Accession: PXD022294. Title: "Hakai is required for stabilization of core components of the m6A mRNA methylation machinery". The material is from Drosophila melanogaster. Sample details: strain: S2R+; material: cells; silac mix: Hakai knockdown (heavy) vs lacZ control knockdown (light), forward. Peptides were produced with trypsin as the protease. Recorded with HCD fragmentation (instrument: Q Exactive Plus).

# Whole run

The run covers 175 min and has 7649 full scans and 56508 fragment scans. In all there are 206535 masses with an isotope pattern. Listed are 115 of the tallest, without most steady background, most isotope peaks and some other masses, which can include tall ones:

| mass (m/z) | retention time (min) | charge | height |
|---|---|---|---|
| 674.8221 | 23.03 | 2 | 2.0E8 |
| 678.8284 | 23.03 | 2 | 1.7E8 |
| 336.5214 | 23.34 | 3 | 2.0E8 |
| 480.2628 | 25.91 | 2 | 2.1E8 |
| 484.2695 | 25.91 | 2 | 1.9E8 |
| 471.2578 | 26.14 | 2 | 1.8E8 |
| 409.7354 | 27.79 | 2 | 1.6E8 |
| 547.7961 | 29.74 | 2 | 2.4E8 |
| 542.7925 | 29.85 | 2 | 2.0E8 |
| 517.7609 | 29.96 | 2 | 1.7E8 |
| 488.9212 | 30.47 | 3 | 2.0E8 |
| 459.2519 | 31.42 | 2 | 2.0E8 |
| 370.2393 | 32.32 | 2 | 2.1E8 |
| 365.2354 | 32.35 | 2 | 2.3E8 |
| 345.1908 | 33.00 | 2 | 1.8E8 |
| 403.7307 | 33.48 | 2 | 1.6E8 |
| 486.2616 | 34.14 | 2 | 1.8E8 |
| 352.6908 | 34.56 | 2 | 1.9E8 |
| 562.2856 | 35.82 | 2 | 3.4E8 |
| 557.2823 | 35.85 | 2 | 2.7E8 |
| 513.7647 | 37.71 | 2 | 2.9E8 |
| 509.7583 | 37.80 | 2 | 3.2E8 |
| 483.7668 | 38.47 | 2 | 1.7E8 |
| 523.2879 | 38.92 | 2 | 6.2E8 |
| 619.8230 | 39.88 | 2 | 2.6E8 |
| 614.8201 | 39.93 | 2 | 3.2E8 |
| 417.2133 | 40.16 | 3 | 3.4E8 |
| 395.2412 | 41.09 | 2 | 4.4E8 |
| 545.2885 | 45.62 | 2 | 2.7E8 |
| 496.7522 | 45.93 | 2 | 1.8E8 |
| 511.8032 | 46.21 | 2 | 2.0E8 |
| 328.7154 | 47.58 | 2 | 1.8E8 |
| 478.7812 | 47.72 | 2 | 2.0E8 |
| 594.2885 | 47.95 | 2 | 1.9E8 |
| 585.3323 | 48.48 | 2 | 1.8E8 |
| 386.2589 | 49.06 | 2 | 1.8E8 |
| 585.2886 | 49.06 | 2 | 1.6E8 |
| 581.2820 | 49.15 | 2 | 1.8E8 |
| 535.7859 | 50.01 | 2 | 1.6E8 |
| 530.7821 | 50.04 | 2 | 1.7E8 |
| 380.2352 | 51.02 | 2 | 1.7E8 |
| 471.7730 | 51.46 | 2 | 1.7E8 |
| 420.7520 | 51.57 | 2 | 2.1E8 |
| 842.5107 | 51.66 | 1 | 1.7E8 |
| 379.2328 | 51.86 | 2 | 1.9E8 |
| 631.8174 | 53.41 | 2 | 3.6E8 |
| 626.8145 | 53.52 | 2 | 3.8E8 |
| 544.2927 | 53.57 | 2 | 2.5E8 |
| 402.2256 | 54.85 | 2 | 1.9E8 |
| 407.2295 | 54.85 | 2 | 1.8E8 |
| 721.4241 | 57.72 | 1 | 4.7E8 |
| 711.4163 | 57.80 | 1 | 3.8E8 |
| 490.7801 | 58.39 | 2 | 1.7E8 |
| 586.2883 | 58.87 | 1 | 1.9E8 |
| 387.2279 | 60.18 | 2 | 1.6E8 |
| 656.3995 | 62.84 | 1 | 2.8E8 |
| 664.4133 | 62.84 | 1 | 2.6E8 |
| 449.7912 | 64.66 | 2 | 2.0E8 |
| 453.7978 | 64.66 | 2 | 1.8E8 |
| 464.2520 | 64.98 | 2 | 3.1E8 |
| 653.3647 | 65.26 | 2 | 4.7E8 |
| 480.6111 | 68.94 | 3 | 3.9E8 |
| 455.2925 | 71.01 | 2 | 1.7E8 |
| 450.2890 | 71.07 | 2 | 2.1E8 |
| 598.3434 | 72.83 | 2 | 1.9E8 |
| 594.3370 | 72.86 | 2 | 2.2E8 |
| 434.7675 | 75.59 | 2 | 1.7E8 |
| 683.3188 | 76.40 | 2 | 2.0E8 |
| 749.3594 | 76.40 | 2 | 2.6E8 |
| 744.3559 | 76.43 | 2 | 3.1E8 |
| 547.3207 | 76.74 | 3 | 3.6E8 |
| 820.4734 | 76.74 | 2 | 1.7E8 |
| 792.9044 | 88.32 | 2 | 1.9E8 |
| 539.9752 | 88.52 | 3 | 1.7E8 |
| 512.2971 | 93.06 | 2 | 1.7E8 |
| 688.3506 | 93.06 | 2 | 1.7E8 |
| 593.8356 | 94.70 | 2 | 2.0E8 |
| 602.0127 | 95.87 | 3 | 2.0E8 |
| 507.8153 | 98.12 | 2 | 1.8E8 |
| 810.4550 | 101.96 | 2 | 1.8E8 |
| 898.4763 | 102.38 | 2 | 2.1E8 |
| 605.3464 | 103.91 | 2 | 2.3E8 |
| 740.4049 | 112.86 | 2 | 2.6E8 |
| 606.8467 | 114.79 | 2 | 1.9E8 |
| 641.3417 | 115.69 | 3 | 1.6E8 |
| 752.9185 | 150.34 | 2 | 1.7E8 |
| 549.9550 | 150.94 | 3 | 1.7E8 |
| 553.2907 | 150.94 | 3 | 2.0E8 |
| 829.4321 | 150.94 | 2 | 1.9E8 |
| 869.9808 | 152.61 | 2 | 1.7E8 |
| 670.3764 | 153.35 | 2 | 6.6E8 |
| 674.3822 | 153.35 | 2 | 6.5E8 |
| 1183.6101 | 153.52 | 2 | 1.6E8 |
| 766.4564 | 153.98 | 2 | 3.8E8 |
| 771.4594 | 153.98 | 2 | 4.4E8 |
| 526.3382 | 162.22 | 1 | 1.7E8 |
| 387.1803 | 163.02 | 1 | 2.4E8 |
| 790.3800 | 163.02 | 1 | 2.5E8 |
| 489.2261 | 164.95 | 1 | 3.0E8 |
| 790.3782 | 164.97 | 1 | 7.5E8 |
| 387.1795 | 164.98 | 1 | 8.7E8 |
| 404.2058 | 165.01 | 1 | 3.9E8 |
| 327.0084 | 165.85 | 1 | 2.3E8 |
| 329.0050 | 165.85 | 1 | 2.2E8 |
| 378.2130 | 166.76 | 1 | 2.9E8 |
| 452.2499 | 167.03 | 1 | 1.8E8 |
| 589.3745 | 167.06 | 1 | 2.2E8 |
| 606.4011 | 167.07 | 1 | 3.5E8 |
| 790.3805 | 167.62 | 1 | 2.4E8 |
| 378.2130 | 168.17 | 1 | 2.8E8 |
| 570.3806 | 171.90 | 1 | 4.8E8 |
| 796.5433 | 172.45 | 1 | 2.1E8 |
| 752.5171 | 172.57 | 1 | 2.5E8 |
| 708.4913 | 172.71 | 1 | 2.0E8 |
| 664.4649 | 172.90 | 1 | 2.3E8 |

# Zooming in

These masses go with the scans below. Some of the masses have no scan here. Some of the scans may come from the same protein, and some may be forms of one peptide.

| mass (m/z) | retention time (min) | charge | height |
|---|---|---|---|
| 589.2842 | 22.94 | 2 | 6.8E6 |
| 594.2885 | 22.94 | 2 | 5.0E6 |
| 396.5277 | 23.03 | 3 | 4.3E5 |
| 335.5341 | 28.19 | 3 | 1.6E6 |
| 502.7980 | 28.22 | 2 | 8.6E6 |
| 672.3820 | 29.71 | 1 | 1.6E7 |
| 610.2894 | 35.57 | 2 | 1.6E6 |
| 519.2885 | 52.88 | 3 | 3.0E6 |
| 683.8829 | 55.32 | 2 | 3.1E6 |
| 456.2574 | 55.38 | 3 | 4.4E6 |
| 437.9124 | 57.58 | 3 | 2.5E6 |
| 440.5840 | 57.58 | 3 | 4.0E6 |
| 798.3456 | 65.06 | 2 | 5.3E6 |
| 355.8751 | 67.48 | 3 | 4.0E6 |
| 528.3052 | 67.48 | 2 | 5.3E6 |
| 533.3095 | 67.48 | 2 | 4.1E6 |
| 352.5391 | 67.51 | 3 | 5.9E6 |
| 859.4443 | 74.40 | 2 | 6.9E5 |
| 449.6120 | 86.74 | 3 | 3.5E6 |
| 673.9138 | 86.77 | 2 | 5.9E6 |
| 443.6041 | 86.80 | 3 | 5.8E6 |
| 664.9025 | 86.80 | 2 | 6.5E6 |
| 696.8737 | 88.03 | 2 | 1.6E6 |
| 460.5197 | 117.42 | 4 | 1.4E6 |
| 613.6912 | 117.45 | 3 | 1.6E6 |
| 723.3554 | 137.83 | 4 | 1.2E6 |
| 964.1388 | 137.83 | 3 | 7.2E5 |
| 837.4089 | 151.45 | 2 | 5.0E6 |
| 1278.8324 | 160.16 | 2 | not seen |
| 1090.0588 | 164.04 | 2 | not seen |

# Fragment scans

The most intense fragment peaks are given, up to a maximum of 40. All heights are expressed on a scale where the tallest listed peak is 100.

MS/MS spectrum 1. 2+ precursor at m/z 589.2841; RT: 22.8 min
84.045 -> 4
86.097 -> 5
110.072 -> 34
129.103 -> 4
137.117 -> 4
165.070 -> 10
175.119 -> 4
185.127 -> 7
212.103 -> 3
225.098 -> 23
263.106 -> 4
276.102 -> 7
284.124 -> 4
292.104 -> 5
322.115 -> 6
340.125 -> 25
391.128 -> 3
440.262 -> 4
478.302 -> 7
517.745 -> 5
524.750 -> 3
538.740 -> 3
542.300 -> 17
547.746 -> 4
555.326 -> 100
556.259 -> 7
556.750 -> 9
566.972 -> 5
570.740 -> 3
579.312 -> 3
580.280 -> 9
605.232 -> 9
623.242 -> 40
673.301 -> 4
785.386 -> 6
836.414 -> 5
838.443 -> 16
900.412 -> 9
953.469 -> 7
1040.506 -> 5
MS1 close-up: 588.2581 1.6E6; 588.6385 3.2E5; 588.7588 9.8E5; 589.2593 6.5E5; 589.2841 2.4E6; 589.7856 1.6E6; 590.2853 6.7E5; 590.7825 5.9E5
Peaks accounted for: 175.119 is y1 +R, 555.326 is y5, 838.443 is y8 +PAD, 953.469 is y9 +D, 1040.506 is y10 +S, 225.098 is b2 +HS, 340.125 is b3 +D, 623.242 is b6 +PAD, 440.262 is y4-H2O, 322.115 is b3-H2O, 605.232 is b6-H2O, 580.280 is precursor-H2O++, 284.124 is int(DPA), 110.072 is imm. H
Ranked matches: {"HSDPADPPSVR": "99%"}
From: Lysosomal Pro-X carboxypeptidase (38C.55, Q9VIM0)

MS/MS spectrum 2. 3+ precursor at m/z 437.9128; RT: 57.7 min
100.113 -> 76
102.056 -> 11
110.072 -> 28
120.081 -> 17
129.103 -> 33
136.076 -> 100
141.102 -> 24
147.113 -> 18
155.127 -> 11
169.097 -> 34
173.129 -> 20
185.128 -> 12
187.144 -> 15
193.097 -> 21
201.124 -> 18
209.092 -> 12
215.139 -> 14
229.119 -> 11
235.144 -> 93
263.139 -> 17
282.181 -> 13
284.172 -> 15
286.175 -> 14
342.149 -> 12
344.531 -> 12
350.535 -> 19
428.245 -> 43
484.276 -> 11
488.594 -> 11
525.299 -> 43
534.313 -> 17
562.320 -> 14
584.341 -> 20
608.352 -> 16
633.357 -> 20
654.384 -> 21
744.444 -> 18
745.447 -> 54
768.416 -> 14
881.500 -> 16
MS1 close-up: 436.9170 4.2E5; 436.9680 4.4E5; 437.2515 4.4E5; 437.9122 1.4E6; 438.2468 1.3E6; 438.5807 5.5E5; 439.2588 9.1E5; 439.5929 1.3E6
Peaks accounted for: 147.113 is y1 +K, 284.172 is y2 +H, 534.313 is y4 +HI, 768.416 is y6 +AY, 881.500 is y7 +L, 525.299 is y9++ +PA, 350.535 is y9+++, 263.139 is b2 +YV, 129.103 is y1-H2O, 235.144 is a2, 282.181 is int(PAL), 110.072 is imm. H, 136.076 is imm. Y
Ranked matches: {"YVPALAYHIHK": "99%"}
From: Carboxypeptidase (anon-WO02059370.13, Q9VDT5)

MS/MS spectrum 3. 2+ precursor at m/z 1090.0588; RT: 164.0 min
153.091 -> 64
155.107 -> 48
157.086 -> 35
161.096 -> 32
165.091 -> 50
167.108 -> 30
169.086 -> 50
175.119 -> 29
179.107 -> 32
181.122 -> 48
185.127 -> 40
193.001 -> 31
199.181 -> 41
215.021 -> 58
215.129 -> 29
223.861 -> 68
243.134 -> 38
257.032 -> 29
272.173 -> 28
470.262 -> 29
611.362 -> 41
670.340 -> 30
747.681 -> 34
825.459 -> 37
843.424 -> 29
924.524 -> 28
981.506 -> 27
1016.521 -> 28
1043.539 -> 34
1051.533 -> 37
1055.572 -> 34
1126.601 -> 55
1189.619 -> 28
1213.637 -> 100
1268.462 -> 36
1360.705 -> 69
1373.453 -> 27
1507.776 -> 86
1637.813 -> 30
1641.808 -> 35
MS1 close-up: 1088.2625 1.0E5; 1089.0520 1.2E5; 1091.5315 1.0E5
Peaks accounted for: none
Ranked matches: not identified

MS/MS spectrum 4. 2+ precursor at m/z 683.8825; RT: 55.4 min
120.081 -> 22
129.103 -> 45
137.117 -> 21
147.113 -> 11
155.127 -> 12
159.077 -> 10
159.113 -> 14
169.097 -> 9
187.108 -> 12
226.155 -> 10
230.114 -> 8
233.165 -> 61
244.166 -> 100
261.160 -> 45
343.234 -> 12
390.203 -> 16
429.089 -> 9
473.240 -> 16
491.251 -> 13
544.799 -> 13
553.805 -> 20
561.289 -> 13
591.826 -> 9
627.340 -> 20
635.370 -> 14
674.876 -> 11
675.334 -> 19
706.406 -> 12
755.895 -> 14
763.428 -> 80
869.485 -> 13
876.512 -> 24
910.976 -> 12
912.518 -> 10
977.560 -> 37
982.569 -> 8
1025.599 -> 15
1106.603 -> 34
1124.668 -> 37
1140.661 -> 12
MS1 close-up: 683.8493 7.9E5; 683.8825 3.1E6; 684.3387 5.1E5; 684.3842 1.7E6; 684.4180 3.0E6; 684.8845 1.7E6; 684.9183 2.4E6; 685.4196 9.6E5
Peaks accounted for: 155.127 is y1 +K[+8.0142], 635.370 is y6, 706.406 is y7 +A, 763.428 is y8 +G, 876.512 is y9 +L, 977.560 is y10 +T, 1106.603 is y11 +E, 553.805 is y11++, 627.340 is y12++ +F, 261.160 is b2 +LF, 390.203 is b3 +E, 491.251 is b4 +T, 137.117 is y1-H2O, 544.799 is y11-H2O++, 473.240 is b4-H2O, 233.165 is a2, 674.876 is precursor-H2O++, 159.077 is int(AS), 120.081 is imm. F
Ranked matches: {"LFETLGASEAGK[+8.0142]K[+8.0142]": "99%"}
From: Lysosomal Pro-X carboxypeptidase (38C.55, Q9VIM0)

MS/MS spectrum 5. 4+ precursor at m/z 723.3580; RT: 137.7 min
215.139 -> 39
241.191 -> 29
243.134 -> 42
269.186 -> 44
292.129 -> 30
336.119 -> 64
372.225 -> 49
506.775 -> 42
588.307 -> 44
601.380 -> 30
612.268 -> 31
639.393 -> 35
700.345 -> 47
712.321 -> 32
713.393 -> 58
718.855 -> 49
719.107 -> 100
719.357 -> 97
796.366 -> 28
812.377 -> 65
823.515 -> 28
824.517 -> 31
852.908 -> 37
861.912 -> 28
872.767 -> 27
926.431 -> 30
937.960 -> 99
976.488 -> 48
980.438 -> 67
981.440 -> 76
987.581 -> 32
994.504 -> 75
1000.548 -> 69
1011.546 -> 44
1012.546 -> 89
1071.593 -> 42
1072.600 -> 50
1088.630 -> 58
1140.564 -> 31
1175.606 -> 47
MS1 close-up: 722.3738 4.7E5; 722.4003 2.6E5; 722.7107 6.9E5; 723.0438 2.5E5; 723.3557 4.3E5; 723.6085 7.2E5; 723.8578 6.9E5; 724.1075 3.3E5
Peaks accounted for: 796.366 is y14++, 852.908 is y15++ +I, 937.960 is y17++ +GL, 994.504 is y18++ +L, 336.119 is b3 +YGD, 612.268 is b5 +YL, 718.855 is precursor-H2O++++, 719.107 is precursor-H2O++++ isotope, 719.357 is precursor-H2O++++ 2nd isotope
Ranked matches: {"YGDYLYQLGLIDEHGLQSFHDAEAK[+8.0142]": "90%"}
From: Carboxypeptidase (anon-WO02059370.13, Q9VDT5)

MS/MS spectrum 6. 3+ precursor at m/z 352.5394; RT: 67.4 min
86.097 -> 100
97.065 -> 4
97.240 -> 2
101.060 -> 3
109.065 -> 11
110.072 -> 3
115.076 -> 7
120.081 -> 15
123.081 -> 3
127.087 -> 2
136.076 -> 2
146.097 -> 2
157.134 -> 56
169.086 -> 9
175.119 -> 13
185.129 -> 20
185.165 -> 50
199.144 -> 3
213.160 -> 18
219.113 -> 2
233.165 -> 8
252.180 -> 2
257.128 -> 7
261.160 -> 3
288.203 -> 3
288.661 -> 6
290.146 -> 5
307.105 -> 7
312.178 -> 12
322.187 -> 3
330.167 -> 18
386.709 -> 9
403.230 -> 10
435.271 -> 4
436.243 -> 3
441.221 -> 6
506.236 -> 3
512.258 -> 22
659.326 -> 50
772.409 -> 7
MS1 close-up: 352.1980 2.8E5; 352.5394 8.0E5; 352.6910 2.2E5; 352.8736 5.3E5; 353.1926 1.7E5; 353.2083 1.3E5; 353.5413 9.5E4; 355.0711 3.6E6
Peaks accounted for: 175.119 is y1 +R, 312.178 is y2 +H, 441.221 is y3 +E, 512.258 is y4 +A, 659.326 is y5 +F, 330.167 is y5++, 772.409 is y6 +I, 386.709 is y6++, 436.243 is y7++ +V, 185.129 is b2 +AL, 157.134 is a2, 185.165 is int(LV-CO), 213.160 is int(LV), 219.113 is int(FA), 233.165 is int(IF-CO), 261.160 is int(IF), 86.097 is imm. L/I, 110.072 is imm. H, 120.081 is imm. F
Ranked matches: {"ALVIFAEHR": "99%"}
From: Lysosomal Pro-X carboxypeptidase (38C.55, Q9VIM0)

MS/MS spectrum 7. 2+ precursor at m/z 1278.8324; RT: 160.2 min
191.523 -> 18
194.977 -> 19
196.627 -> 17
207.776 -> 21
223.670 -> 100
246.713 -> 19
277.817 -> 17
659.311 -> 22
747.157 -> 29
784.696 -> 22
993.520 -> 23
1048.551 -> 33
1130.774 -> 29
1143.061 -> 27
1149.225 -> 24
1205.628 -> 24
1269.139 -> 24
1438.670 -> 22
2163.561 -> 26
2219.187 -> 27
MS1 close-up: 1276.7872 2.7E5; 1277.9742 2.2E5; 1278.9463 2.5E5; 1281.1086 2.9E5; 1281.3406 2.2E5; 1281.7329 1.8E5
Peaks accounted for: none
Ranked matches: unknown

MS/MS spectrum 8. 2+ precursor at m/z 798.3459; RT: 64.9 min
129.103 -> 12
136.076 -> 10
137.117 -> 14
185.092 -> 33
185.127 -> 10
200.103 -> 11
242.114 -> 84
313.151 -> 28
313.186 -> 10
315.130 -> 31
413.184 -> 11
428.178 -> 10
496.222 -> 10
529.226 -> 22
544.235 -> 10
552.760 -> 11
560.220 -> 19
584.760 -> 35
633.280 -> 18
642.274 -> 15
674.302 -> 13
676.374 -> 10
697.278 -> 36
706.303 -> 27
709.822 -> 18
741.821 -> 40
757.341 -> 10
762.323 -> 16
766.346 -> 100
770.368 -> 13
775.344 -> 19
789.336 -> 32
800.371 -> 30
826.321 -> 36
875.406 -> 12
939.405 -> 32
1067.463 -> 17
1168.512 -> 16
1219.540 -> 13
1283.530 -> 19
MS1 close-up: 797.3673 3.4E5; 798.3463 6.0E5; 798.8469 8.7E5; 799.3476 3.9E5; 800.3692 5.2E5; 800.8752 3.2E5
Peaks accounted for: none
Ranked matches: not identified

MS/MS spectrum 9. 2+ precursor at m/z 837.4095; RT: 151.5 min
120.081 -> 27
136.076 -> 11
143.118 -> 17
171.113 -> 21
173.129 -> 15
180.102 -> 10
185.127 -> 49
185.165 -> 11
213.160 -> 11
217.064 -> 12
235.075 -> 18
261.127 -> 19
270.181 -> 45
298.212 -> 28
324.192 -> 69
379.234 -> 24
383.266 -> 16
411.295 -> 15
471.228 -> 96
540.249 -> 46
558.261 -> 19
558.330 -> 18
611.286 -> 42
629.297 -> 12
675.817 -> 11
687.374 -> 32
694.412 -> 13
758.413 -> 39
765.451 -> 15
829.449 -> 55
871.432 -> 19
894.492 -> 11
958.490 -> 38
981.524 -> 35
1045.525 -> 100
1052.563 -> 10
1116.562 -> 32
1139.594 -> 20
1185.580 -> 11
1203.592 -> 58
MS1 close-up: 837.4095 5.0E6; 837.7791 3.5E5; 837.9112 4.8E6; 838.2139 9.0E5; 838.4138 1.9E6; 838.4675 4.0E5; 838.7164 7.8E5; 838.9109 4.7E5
Peaks accounted for: none
Ranked matches: no peptide assigned

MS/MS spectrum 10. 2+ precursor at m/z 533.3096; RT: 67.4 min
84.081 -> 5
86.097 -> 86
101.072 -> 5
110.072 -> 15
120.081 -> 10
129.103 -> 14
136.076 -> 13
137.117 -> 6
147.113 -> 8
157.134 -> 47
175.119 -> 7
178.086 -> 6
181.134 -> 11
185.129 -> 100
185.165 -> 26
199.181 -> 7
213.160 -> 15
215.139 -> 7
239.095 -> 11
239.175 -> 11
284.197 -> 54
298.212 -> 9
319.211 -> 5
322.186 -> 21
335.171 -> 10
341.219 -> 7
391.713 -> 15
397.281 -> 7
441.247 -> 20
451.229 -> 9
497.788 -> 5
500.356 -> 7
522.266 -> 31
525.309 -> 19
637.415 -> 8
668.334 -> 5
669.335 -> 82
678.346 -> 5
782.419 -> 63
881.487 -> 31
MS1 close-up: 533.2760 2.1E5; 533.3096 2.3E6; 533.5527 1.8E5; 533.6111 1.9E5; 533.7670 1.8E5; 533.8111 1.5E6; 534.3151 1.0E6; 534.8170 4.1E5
Compared with scan 6, this peptide measures about 10.01 Da heavier. Shared peaks include that scan's b2. Shifted by that mass, divided by the ion's charge: scan 6's y2 to 322.186, y3 to 451.229, y4 to 522.266, y5 to 669.335, y5++ to 335.171.
Peaks accounted for: 322.186 is y2 +HR[+10.0083], 451.229 is y3 +E, 522.266 is y4 +A, 669.335 is y5 +F, 335.171 is y5++, 782.419 is y6 +I, 391.713 is y6++, 497.788 is y8++ +LV, 185.129 is b2 +AL, 284.197 is b3 +V, 397.281 is b4 +I, 881.487 is b8, 441.247 is b8++, 157.134 is a2, 185.165 is int(LV-CO), 213.160 is int(LV), 86.097 is imm. L/I, 110.072 is imm. H, 120.081 is imm. F
Ranked matches: {"ALVIFAEHR[+10.0083]": "99%"}
From: Lysosomal Pro-X carboxypeptidase (38C.55, Q9VIM0)

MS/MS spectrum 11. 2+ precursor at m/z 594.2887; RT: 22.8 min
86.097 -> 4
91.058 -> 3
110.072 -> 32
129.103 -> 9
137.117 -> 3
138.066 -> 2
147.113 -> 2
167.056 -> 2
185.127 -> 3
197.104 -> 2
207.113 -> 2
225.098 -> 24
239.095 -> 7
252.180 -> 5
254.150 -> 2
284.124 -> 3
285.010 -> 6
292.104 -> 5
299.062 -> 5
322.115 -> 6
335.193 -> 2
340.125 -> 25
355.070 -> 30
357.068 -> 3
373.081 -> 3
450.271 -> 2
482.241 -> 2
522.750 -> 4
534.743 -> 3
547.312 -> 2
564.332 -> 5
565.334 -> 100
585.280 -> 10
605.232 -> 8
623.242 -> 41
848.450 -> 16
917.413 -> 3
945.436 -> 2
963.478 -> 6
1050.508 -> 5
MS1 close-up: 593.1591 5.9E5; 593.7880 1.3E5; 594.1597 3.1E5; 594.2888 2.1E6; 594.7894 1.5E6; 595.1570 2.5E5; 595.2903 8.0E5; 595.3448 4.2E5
Against scan 1, this peptide measures about 10.01 Da heavier. Shared peaks include scan 1's b2, b3 and b6. Shifted by that mass: that scan's y1 to 185.127, y5 to 565.334, y8 to 848.450, y9 to 963.478, y10 to 1050.508.
Peaks accounted for: 185.127 is y1 +R[+10.0083], 565.334 is y5, 848.450 is y8 +PAD, 963.478 is y9 +D, 482.241 is y9++, 1050.508 is y10 +S, 225.098 is b2 +HS, 340.125 is b3 +D, 623.242 is b6 +PAD, 450.271 is y4-H2O, 322.115 is b3-H2O, 605.232 is b6-H2O, 197.104 is a2, 585.280 is precursor-H2O++, 284.124 is int(DPA), 110.072 is imm. H
Ranked matches: {"HSDPADPPSVR[+10.0083]": "99%"}
From: Lysosomal Pro-X carboxypeptidase (38C.55, Q9VIM0)

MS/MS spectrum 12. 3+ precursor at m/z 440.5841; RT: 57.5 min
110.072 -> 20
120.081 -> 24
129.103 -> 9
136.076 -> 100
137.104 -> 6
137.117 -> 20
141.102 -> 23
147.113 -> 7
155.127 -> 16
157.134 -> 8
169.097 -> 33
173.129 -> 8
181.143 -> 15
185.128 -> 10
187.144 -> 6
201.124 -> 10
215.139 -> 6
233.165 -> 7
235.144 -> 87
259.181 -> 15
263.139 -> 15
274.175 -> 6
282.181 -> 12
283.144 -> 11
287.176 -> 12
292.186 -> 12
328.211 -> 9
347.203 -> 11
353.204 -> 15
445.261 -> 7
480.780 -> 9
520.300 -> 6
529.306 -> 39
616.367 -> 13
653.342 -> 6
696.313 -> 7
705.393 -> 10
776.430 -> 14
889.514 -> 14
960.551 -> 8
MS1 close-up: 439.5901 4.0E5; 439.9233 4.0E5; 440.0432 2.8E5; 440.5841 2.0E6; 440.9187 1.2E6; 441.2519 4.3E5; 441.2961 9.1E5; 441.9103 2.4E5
Compared with scan 2, this peptide measures about 8.01 Da heavier. Shared peaks include that scan's b2. Shifted by that mass, divided by the ion's charge: that scan's y1 to 155.127, y2 to 292.186, y6 to 776.430, y7 to 889.514, y9++ to 529.306.
Peaks accounted for: 155.127 is y1 +K[+8.0142], 292.186 is y2 +H, 705.393 is y5 +YHI, 776.430 is y6 +A, 889.514 is y7 +L, 445.261 is y7++, 960.551 is y8 +A, 480.780 is y8++, 529.306 is y9++ +P, 353.204 is y9+++, 263.139 is b2 +YV, 137.117 is y1-H2O, 274.175 is y2-H2O, 235.144 is a2, 141.102 is int(PA-CO), 157.134 is int(AL-CO), 169.097 is int(PA), 185.128 is int(AL), 282.181 is int(PAL), 653.342 is int(PALAYH), 110.072 is imm. H, 136.076 is imm. Y
Ranked matches: {"YVPALAYHIHK[+8.0142]": "99%"}
From: Carboxypeptidase (anon-WO02059370.13, Q9VDT5)

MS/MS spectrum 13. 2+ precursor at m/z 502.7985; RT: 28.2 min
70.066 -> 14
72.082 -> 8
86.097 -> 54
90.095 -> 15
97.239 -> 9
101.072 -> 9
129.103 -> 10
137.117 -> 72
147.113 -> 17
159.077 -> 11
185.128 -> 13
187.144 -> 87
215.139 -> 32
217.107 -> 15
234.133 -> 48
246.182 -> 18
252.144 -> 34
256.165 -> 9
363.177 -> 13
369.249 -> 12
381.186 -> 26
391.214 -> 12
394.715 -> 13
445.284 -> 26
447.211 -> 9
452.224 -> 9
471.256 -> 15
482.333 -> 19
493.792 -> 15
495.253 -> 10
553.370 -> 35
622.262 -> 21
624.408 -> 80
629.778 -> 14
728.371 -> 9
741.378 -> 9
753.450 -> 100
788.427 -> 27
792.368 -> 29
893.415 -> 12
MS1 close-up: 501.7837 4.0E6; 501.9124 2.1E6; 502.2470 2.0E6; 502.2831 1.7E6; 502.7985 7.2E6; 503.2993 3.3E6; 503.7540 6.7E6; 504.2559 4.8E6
Peaks accounted for: 185.128 is y1 +R[+10.0083], 256.165 is y2 +A, 369.249 is y3 +I, 482.333 is y4 +I, 553.370 is y5 +A, 624.408 is y6 +A, 753.450 is y7 +E, 445.284 is y8++ +K[+8.0142], 252.144 is b2 +DK[+8.0142], 381.186 is b3 +E, 452.224 is b4 +A, 234.133 is b2-H2O, 363.177 is b3-H2O, 493.792 is precursor-H2O++, 86.097 is imm. L/I
Ranked matches: {"DK[+8.0142]EAAIIAR[+10.0083]": "99%"}
From: Lysosomal Pro-X carboxypeptidase (38C.55, Q9VIM0)

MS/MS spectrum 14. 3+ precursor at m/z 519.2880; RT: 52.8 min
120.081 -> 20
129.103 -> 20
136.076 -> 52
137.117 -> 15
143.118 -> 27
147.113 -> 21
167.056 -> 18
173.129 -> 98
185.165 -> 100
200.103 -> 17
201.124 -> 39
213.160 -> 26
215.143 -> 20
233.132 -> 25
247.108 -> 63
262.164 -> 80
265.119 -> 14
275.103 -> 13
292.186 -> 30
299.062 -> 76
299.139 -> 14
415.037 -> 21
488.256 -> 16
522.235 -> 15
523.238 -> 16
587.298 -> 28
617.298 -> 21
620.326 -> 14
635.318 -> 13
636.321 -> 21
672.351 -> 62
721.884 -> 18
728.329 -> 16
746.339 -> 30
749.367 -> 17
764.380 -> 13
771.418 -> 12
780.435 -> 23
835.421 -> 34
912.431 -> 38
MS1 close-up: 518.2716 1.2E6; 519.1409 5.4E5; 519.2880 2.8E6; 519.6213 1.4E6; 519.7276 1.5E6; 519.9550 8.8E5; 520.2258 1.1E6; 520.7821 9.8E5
Peaks accounted for: none
Ranked matches: unknown

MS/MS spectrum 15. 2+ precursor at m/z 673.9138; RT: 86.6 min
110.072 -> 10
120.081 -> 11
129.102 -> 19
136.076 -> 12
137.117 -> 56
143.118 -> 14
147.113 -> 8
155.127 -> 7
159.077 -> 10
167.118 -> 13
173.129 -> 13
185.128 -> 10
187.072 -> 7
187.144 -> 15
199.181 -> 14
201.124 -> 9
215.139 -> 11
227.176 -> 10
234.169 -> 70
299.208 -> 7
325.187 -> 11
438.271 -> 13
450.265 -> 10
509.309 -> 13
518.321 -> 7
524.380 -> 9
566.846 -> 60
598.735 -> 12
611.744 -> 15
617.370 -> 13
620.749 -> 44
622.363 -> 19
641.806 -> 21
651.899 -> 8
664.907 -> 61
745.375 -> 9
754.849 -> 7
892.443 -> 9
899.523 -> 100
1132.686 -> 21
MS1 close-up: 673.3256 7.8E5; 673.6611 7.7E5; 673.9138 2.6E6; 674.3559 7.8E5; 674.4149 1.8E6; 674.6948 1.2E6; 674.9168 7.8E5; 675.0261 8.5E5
Peaks accounted for: 185.128 is y1 +R[+10.0083], 524.380 is y4 +IIL, 899.523 is y7 +PYD, 450.265 is y7++, 518.321 is y8++ +K[+8.0142], 1132.686 is y9 +P, 566.846 is y9++, 617.370 is y10++ +T, 215.139 is b2 +LT, 167.118 is y1-H2O, 187.144 is a2, 664.907 is precursor-H2O++, 199.181 is int(II-CO), 227.176 is int(II), 234.169 is int(PK[+8.0142]), 136.076 is imm. Y
Ranked matches: {"LTPK[+8.0142]PYDIILR[+10.0083]": "99%"}
From: Lysosomal Pro-X carboxypeptidase (38C.55, Q9VIM0)

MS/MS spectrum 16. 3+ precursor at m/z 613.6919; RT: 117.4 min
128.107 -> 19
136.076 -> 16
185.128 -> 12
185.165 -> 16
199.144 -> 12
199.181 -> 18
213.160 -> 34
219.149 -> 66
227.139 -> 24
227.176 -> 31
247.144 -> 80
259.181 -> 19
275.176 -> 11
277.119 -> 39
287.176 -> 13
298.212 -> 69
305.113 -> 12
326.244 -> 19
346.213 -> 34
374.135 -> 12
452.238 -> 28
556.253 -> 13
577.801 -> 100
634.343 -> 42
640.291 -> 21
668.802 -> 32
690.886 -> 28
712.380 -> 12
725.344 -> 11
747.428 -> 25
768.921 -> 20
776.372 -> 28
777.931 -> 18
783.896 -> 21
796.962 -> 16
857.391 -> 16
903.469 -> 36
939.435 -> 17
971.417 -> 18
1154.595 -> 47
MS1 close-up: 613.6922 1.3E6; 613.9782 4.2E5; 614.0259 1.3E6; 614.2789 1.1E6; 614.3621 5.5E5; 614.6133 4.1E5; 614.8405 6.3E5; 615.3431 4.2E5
Peaks accounted for: 185.128 is y1 +R[+10.0083], 298.212 is y2 +L, 1154.595 is y10, 577.801 is y10++, 634.343 is y11++ +L, 690.886 is y12++ +I, 747.428 is y13++ +I, 796.962 is y14++ +V, 247.144 is b2 +VF, 346.213 is b3 +V, 219.149 is a2, 185.165 is int(VI-CO), 199.181 is int(II-CO), 213.160 is int(VI), 227.176 is int(II), 326.244 is int(VII)
Ranked matches: {"VFVIILPEGAHHLDLR[+10.0083]": "90%"}
From: Lysosomal Pro-X carboxypeptidase (38C.55, Q9VIM0)

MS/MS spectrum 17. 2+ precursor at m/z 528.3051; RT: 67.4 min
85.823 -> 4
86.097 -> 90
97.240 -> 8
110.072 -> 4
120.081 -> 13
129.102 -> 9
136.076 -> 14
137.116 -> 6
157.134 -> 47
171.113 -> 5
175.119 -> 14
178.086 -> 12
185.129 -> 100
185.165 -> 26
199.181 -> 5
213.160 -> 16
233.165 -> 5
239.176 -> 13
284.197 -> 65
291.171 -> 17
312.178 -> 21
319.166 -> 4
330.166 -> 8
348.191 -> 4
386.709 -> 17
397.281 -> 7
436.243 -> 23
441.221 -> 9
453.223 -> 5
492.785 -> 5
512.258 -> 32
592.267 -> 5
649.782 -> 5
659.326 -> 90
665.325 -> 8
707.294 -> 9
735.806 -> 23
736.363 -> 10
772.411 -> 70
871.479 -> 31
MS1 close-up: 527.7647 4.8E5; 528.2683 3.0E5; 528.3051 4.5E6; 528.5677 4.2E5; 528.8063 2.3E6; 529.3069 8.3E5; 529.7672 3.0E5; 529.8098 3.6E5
The same neutral mass as scan 6, at another charge and at about the same time. The peaks in common include scan 6's y2, y3, y4, y5, y5++, y6, y6++ and y7++.
Peaks accounted for: 175.119 is y1 +R, 312.178 is y2 +H, 441.221 is y3 +E, 512.258 is y4 +A, 659.326 is y5 +F, 330.166 is y5++, 772.411 is y6 +I, 386.709 is y6++, 871.479 is y7 +V, 436.243 is y7++, 492.785 is y8++ +L, 185.129 is b2 +AL, 284.197 is b3 +V, 397.281 is b4 +I, 157.134 is a2, 185.165 is int(LV-CO), 213.160 is int(LV), 86.097 is imm. L/I, 110.072 is imm. H, 120.081 is imm. F
Ranked matches: {"ALVIFAEHR": "99%"}
From: Lysosomal Pro-X carboxypeptidase (38C.55, Q9VIM0)

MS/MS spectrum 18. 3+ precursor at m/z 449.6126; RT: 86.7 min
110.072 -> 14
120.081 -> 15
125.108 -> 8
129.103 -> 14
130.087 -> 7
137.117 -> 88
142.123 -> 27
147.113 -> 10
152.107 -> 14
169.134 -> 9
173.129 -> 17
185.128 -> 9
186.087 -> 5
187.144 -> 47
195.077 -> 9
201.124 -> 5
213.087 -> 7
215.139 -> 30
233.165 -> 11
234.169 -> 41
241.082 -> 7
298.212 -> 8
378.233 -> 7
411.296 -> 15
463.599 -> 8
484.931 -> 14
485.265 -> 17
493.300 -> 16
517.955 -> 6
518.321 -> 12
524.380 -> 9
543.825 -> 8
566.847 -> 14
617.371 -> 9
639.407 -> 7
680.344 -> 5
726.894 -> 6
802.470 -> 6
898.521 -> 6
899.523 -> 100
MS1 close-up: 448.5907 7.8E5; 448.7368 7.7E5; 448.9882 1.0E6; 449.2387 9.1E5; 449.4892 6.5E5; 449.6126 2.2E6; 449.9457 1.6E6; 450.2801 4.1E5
The same neutral mass as scan 15, in a different charge state and at about the same time. Shared peaks include scan 15's b2, y1, y4, y7, y8++, y9++ and y10++.
Peaks accounted for: 185.128 is y1 +R[+10.0083], 298.212 is y2 +L, 411.296 is y3 +I, 524.380 is y4 +I, 639.407 is y5 +D, 802.470 is y6 +Y, 899.523 is y7 +P, 518.321 is y8++ +K[+8.0142], 566.847 is y9++ +P, 378.233 is y9+++, 617.371 is y10++ +T, 215.139 is b2 +LT, 187.144 is a2
Ranked matches: {"LTPK[+8.0142]PYDIILR[+10.0083]": "99%"}
From: Lysosomal Pro-X carboxypeptidase (38C.55, Q9VIM0)

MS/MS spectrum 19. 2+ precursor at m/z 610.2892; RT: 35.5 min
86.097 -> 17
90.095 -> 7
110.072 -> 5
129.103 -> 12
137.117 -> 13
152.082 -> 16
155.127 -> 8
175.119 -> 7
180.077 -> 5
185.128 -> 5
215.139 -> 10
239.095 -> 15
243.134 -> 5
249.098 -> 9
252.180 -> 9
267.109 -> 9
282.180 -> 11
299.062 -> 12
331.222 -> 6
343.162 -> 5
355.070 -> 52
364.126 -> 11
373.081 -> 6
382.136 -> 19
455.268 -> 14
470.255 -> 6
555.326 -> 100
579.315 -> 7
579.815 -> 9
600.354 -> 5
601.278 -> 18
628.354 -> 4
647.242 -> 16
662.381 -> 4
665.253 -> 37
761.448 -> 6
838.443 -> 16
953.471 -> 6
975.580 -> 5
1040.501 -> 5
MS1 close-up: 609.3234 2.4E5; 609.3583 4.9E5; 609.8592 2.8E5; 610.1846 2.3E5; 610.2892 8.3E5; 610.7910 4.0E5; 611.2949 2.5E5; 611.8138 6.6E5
Compared with scan 1, this peptide measures about 42.01 Da heavier. Recurring here: scan 1's y1, y5, y8, y9 and y10. Shifted by that mass: scan 1's b2 to 267.109, b3 to 382.136, b6 to 665.253.
Peaks accounted for: 175.119 is y1 +R, 555.326 is y5, 838.443 is y8 +PAD, 953.471 is y9 +D, 1040.501 is y10 +S, 180.077 is b1 +[+42.0106]-H, 267.109 is b2 +S, 382.136 is b3 +D, 665.253 is b6 +PAD, 249.098 is b2-H2O, 364.126 is b3-H2O, 647.242 is b6-H2O, 152.082 is a1, 601.278 is precursor-H2O++, 110.072 is imm. H
Ranked matches: {"[+42.0106]-HSDPADPPSVR": "85%"}
From: Lysosomal Pro-X carboxypeptidase (38C.55, Q9VIM0)

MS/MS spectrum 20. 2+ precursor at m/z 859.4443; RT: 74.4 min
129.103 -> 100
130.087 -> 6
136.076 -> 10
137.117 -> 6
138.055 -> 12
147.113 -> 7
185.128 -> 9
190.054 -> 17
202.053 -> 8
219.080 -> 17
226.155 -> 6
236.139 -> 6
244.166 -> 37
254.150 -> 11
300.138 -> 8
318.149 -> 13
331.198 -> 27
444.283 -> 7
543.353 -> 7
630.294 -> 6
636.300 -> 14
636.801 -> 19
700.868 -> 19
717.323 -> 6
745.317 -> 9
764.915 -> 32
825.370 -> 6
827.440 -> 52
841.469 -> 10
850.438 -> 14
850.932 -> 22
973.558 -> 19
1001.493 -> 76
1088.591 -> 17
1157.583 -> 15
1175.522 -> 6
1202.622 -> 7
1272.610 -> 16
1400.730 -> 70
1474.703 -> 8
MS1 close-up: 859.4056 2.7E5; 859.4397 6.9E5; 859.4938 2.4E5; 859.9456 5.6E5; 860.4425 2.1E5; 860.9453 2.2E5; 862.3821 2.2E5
Peaks accounted for: 147.113 is y1 +K, 244.166 is y2 +P, 331.198 is y3 +S, 444.283 is y4 +L, 543.353 is y5 +V, 129.103 is y1-H2O, 130.087 is y1-NH3, 226.155 is y2-H2O, 850.438 is precursor-H2O++, 850.932 is precursor-NH3++, 136.076 is imm. Y
Ranked matches: {"KC[+125.0477]QEDYIGIVLSPK": "90%"}
From: Arc, isoform A (a, Q9W283)

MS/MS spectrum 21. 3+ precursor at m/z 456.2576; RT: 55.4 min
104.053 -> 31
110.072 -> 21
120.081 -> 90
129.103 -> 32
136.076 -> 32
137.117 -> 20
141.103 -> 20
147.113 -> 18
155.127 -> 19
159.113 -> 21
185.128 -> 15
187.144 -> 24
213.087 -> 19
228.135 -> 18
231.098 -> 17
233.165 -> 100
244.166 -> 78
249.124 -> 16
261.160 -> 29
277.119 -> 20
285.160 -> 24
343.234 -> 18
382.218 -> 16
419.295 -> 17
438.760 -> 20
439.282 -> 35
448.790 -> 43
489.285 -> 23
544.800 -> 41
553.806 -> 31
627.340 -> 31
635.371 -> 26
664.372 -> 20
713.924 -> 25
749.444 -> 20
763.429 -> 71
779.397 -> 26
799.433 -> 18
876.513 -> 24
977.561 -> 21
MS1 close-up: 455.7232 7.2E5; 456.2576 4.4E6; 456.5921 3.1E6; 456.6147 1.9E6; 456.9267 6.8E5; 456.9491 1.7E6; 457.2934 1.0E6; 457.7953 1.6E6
The same neutral mass as scan 4, in a different charge state and at about the same time. The peaks in common include scan 4's b2, y1, y6, y8, y9, y10, y11++ and y12++.
Peaks accounted for: 155.127 is y1 +K[+8.0142], 419.295 is y4 +AGK[+8.0142], 635.371 is y6 +SE, 763.429 is y8 +GA, 382.218 is y8++, 876.513 is y9 +L, 438.760 is y9++, 977.561 is y10 +T, 489.285 is y10++, 553.806 is y11++ +E, 627.340 is y12++ +F, 261.160 is b2 +LF, 137.117 is y1-H2O, 544.800 is y11-H2O++, 233.165 is a2, 213.087 is int(ET-H2O), 231.098 is int(ET), 249.124 is int(FE-CO), 277.119 is int(FE), 120.081 is imm. F
Ranked matches: {"LFETLGASEAGK[+8.0142]K[+8.0142]": "99%"}
From: Lysosomal Pro-X carboxypeptidase (38C.55, Q9VIM0)

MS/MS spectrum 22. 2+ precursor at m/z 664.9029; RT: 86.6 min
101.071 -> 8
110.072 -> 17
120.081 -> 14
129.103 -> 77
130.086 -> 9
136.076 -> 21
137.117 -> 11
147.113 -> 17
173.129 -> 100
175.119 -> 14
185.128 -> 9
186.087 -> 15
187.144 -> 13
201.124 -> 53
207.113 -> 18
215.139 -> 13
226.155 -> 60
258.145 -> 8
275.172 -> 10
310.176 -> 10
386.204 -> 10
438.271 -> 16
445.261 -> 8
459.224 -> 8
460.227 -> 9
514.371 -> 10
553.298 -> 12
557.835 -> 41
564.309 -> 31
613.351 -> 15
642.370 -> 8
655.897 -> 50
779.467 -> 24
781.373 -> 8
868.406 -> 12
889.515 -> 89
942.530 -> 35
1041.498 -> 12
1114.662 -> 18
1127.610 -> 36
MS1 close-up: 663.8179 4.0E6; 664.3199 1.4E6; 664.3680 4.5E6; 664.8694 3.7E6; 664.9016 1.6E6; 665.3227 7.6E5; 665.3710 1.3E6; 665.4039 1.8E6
Compared with scan 15, this peptide measures about 18.02 Da lighter. Shared peaks include that scan's b2. Shifted by that mass, divided by the ion's charge: scan 15's y9 to 1114.662, y9++ to 557.835.
Peaks accounted for: 175.119 is y1 +R, 514.371 is y4 +IIL, 889.515 is y7 +PYD, 445.261 is y7++, 1114.662 is y9 +PK, 557.835 is y9++, 215.139 is b2 +LT, 187.144 is a2, 655.897 is precursor-H2O++, 136.076 is imm. Y
Ranked matches: {"LTPKPYDIILR": "90%"}
From: Lysosomal Pro-X carboxypeptidase (38C.55, Q9VIM0)
Likely interfering peptide: SLGQYILDKYK, charge 2, m/z 664.37; its peaks: 147.113 is y1, 201.124 is b2, 258.145 is b3, 310.176 is y2, 386.204 is b4, 438.271 is y3, 553.298 is y4, 779.467 is y6, 942.530 is y7, 1127.610 is y9

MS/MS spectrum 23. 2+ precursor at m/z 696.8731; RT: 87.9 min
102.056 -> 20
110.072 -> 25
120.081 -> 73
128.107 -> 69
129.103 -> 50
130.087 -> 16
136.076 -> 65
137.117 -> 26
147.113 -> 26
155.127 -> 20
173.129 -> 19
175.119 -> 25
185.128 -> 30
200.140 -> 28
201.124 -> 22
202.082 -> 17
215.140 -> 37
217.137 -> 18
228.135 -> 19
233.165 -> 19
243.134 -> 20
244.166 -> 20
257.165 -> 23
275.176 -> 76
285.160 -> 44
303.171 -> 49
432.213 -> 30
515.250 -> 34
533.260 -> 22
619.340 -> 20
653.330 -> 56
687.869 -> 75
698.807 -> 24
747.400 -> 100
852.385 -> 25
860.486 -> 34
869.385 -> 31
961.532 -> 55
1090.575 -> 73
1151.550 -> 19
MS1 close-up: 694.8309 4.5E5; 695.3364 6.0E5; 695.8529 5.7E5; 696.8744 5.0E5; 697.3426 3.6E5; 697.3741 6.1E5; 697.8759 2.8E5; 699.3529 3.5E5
Peaks accounted for: 147.113 is y1 +K, 619.340 is y6, 747.400 is y8 +GA, 860.486 is y9 +L, 961.532 is y10 +T, 1090.575 is y11 +E, 303.171 is b2 +[+42.0106]-LF, 432.213 is b3 +E, 533.260 is b4 +T, 129.103 is y1-H2O, 130.087 is y1-NH3, 285.160 is b2-H2O, 515.250 is b4-H2O, 128.107 is a1, 275.176 is a2, 687.869 is precursor-H2O++, 215.140 is int(TL), 102.056 is imm. E, 120.081 is imm. F
Ranked matches: {"[+42.0106]-LFETLGASEAGKK": "75%"}
From: Lysosomal Pro-X carboxypeptidase (38C.55, Q9VIM0), if the peptide is right

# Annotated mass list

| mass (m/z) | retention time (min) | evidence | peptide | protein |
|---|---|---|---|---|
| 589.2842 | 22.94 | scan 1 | HSDPADPPSVR | 38C.55 |
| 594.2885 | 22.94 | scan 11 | HSDPADPPSVR[+10.0083] | 38C.55 |
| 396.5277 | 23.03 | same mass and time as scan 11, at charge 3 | HSDPADPPSVR[+10.0083] | 38C.55 |
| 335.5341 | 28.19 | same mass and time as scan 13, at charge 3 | DK[+8.0142]EAAIIAR[+10.0083] | 38C.55 |
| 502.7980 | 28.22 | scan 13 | DK[+8.0142]EAAIIAR[+10.0083] | 38C.55 |
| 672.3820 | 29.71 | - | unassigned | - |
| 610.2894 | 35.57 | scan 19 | [+42.0106]-HSDPADPPSVR | 38C.55 |
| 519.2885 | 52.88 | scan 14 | unassigned | - |
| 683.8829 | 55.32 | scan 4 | LFETLGASEAGK[+8.0142]K[+8.0142] | 38C.55 |
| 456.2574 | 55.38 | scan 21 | LFETLGASEAGK[+8.0142]K[+8.0142] | 38C.55 |
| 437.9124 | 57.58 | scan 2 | YVPALAYHIHK | Carboxypeptidase (Q9VDT5) |
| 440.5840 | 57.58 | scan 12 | YVPALAYHIHK[+8.0142] | Carboxypeptidase (Q9VDT5) |
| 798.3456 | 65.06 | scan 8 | unassigned | - |
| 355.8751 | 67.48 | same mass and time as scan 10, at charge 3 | ALVIFAEHR[+10.0083] | 38C.55 |
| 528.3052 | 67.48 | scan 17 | ALVIFAEHR | 38C.55 |
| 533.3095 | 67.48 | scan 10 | ALVIFAEHR[+10.0083] | 38C.55 |
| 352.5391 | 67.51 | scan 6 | ALVIFAEHR | 38C.55 |
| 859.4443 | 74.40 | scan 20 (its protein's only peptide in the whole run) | KC[+125.0477]QEDYIGIVLSPK | a (rests on one peptide) |
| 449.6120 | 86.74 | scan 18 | LTPK[+8.0142]PYDIILR[+10.0083] | 38C.55 |
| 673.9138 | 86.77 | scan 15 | LTPK[+8.0142]PYDIILR[+10.0083] | 38C.55 |
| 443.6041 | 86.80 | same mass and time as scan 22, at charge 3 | LTPKPYDIILR | 38C.55 |
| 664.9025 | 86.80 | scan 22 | LTPKPYDIILR | 38C.55 |
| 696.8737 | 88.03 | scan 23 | [+42.0106]-LFETLGASEAGKK (uncertain) | 38C.55, if the peptide is right |
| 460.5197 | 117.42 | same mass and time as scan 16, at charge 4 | VFVIILPEGAHHLDLR[+10.0083] | 38C.55 |
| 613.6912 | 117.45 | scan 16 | VFVIILPEGAHHLDLR[+10.0083] | 38C.55 |
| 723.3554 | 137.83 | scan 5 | YGDYLYQLGLIDEHGLQSFHDAEAK[+8.0142] | Carboxypeptidase (Q9VDT5) |
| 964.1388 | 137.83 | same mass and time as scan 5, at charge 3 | YGDYLYQLGLIDEHGLQSFHDAEAK[+8.0142] | Carboxypeptidase (Q9VDT5) |
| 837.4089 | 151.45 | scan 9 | unassigned | - |
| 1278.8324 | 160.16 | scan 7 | unassigned | - |
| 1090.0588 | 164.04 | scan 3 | unassigned | - |

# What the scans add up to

- Scans 1, 4, 6, 10, 11, 13, 15, 16, 17, 18, 19, 21 and 22: 6 peptides of Lysosomal Pro-X carboxypeptidase (38C.55, Q9VIM0). These scans cover residues 104-112, 231-243, 387-397, 432-458 and 462-470 of its 475 residues. Scan 23 may belong here too.
- Scans 2, 5 and 12: 2 peptides of Carboxypeptidase (anon-WO02059370.13, Q9VDT5). These scans cover residues 222-232 and 263-287 of its 482 residues.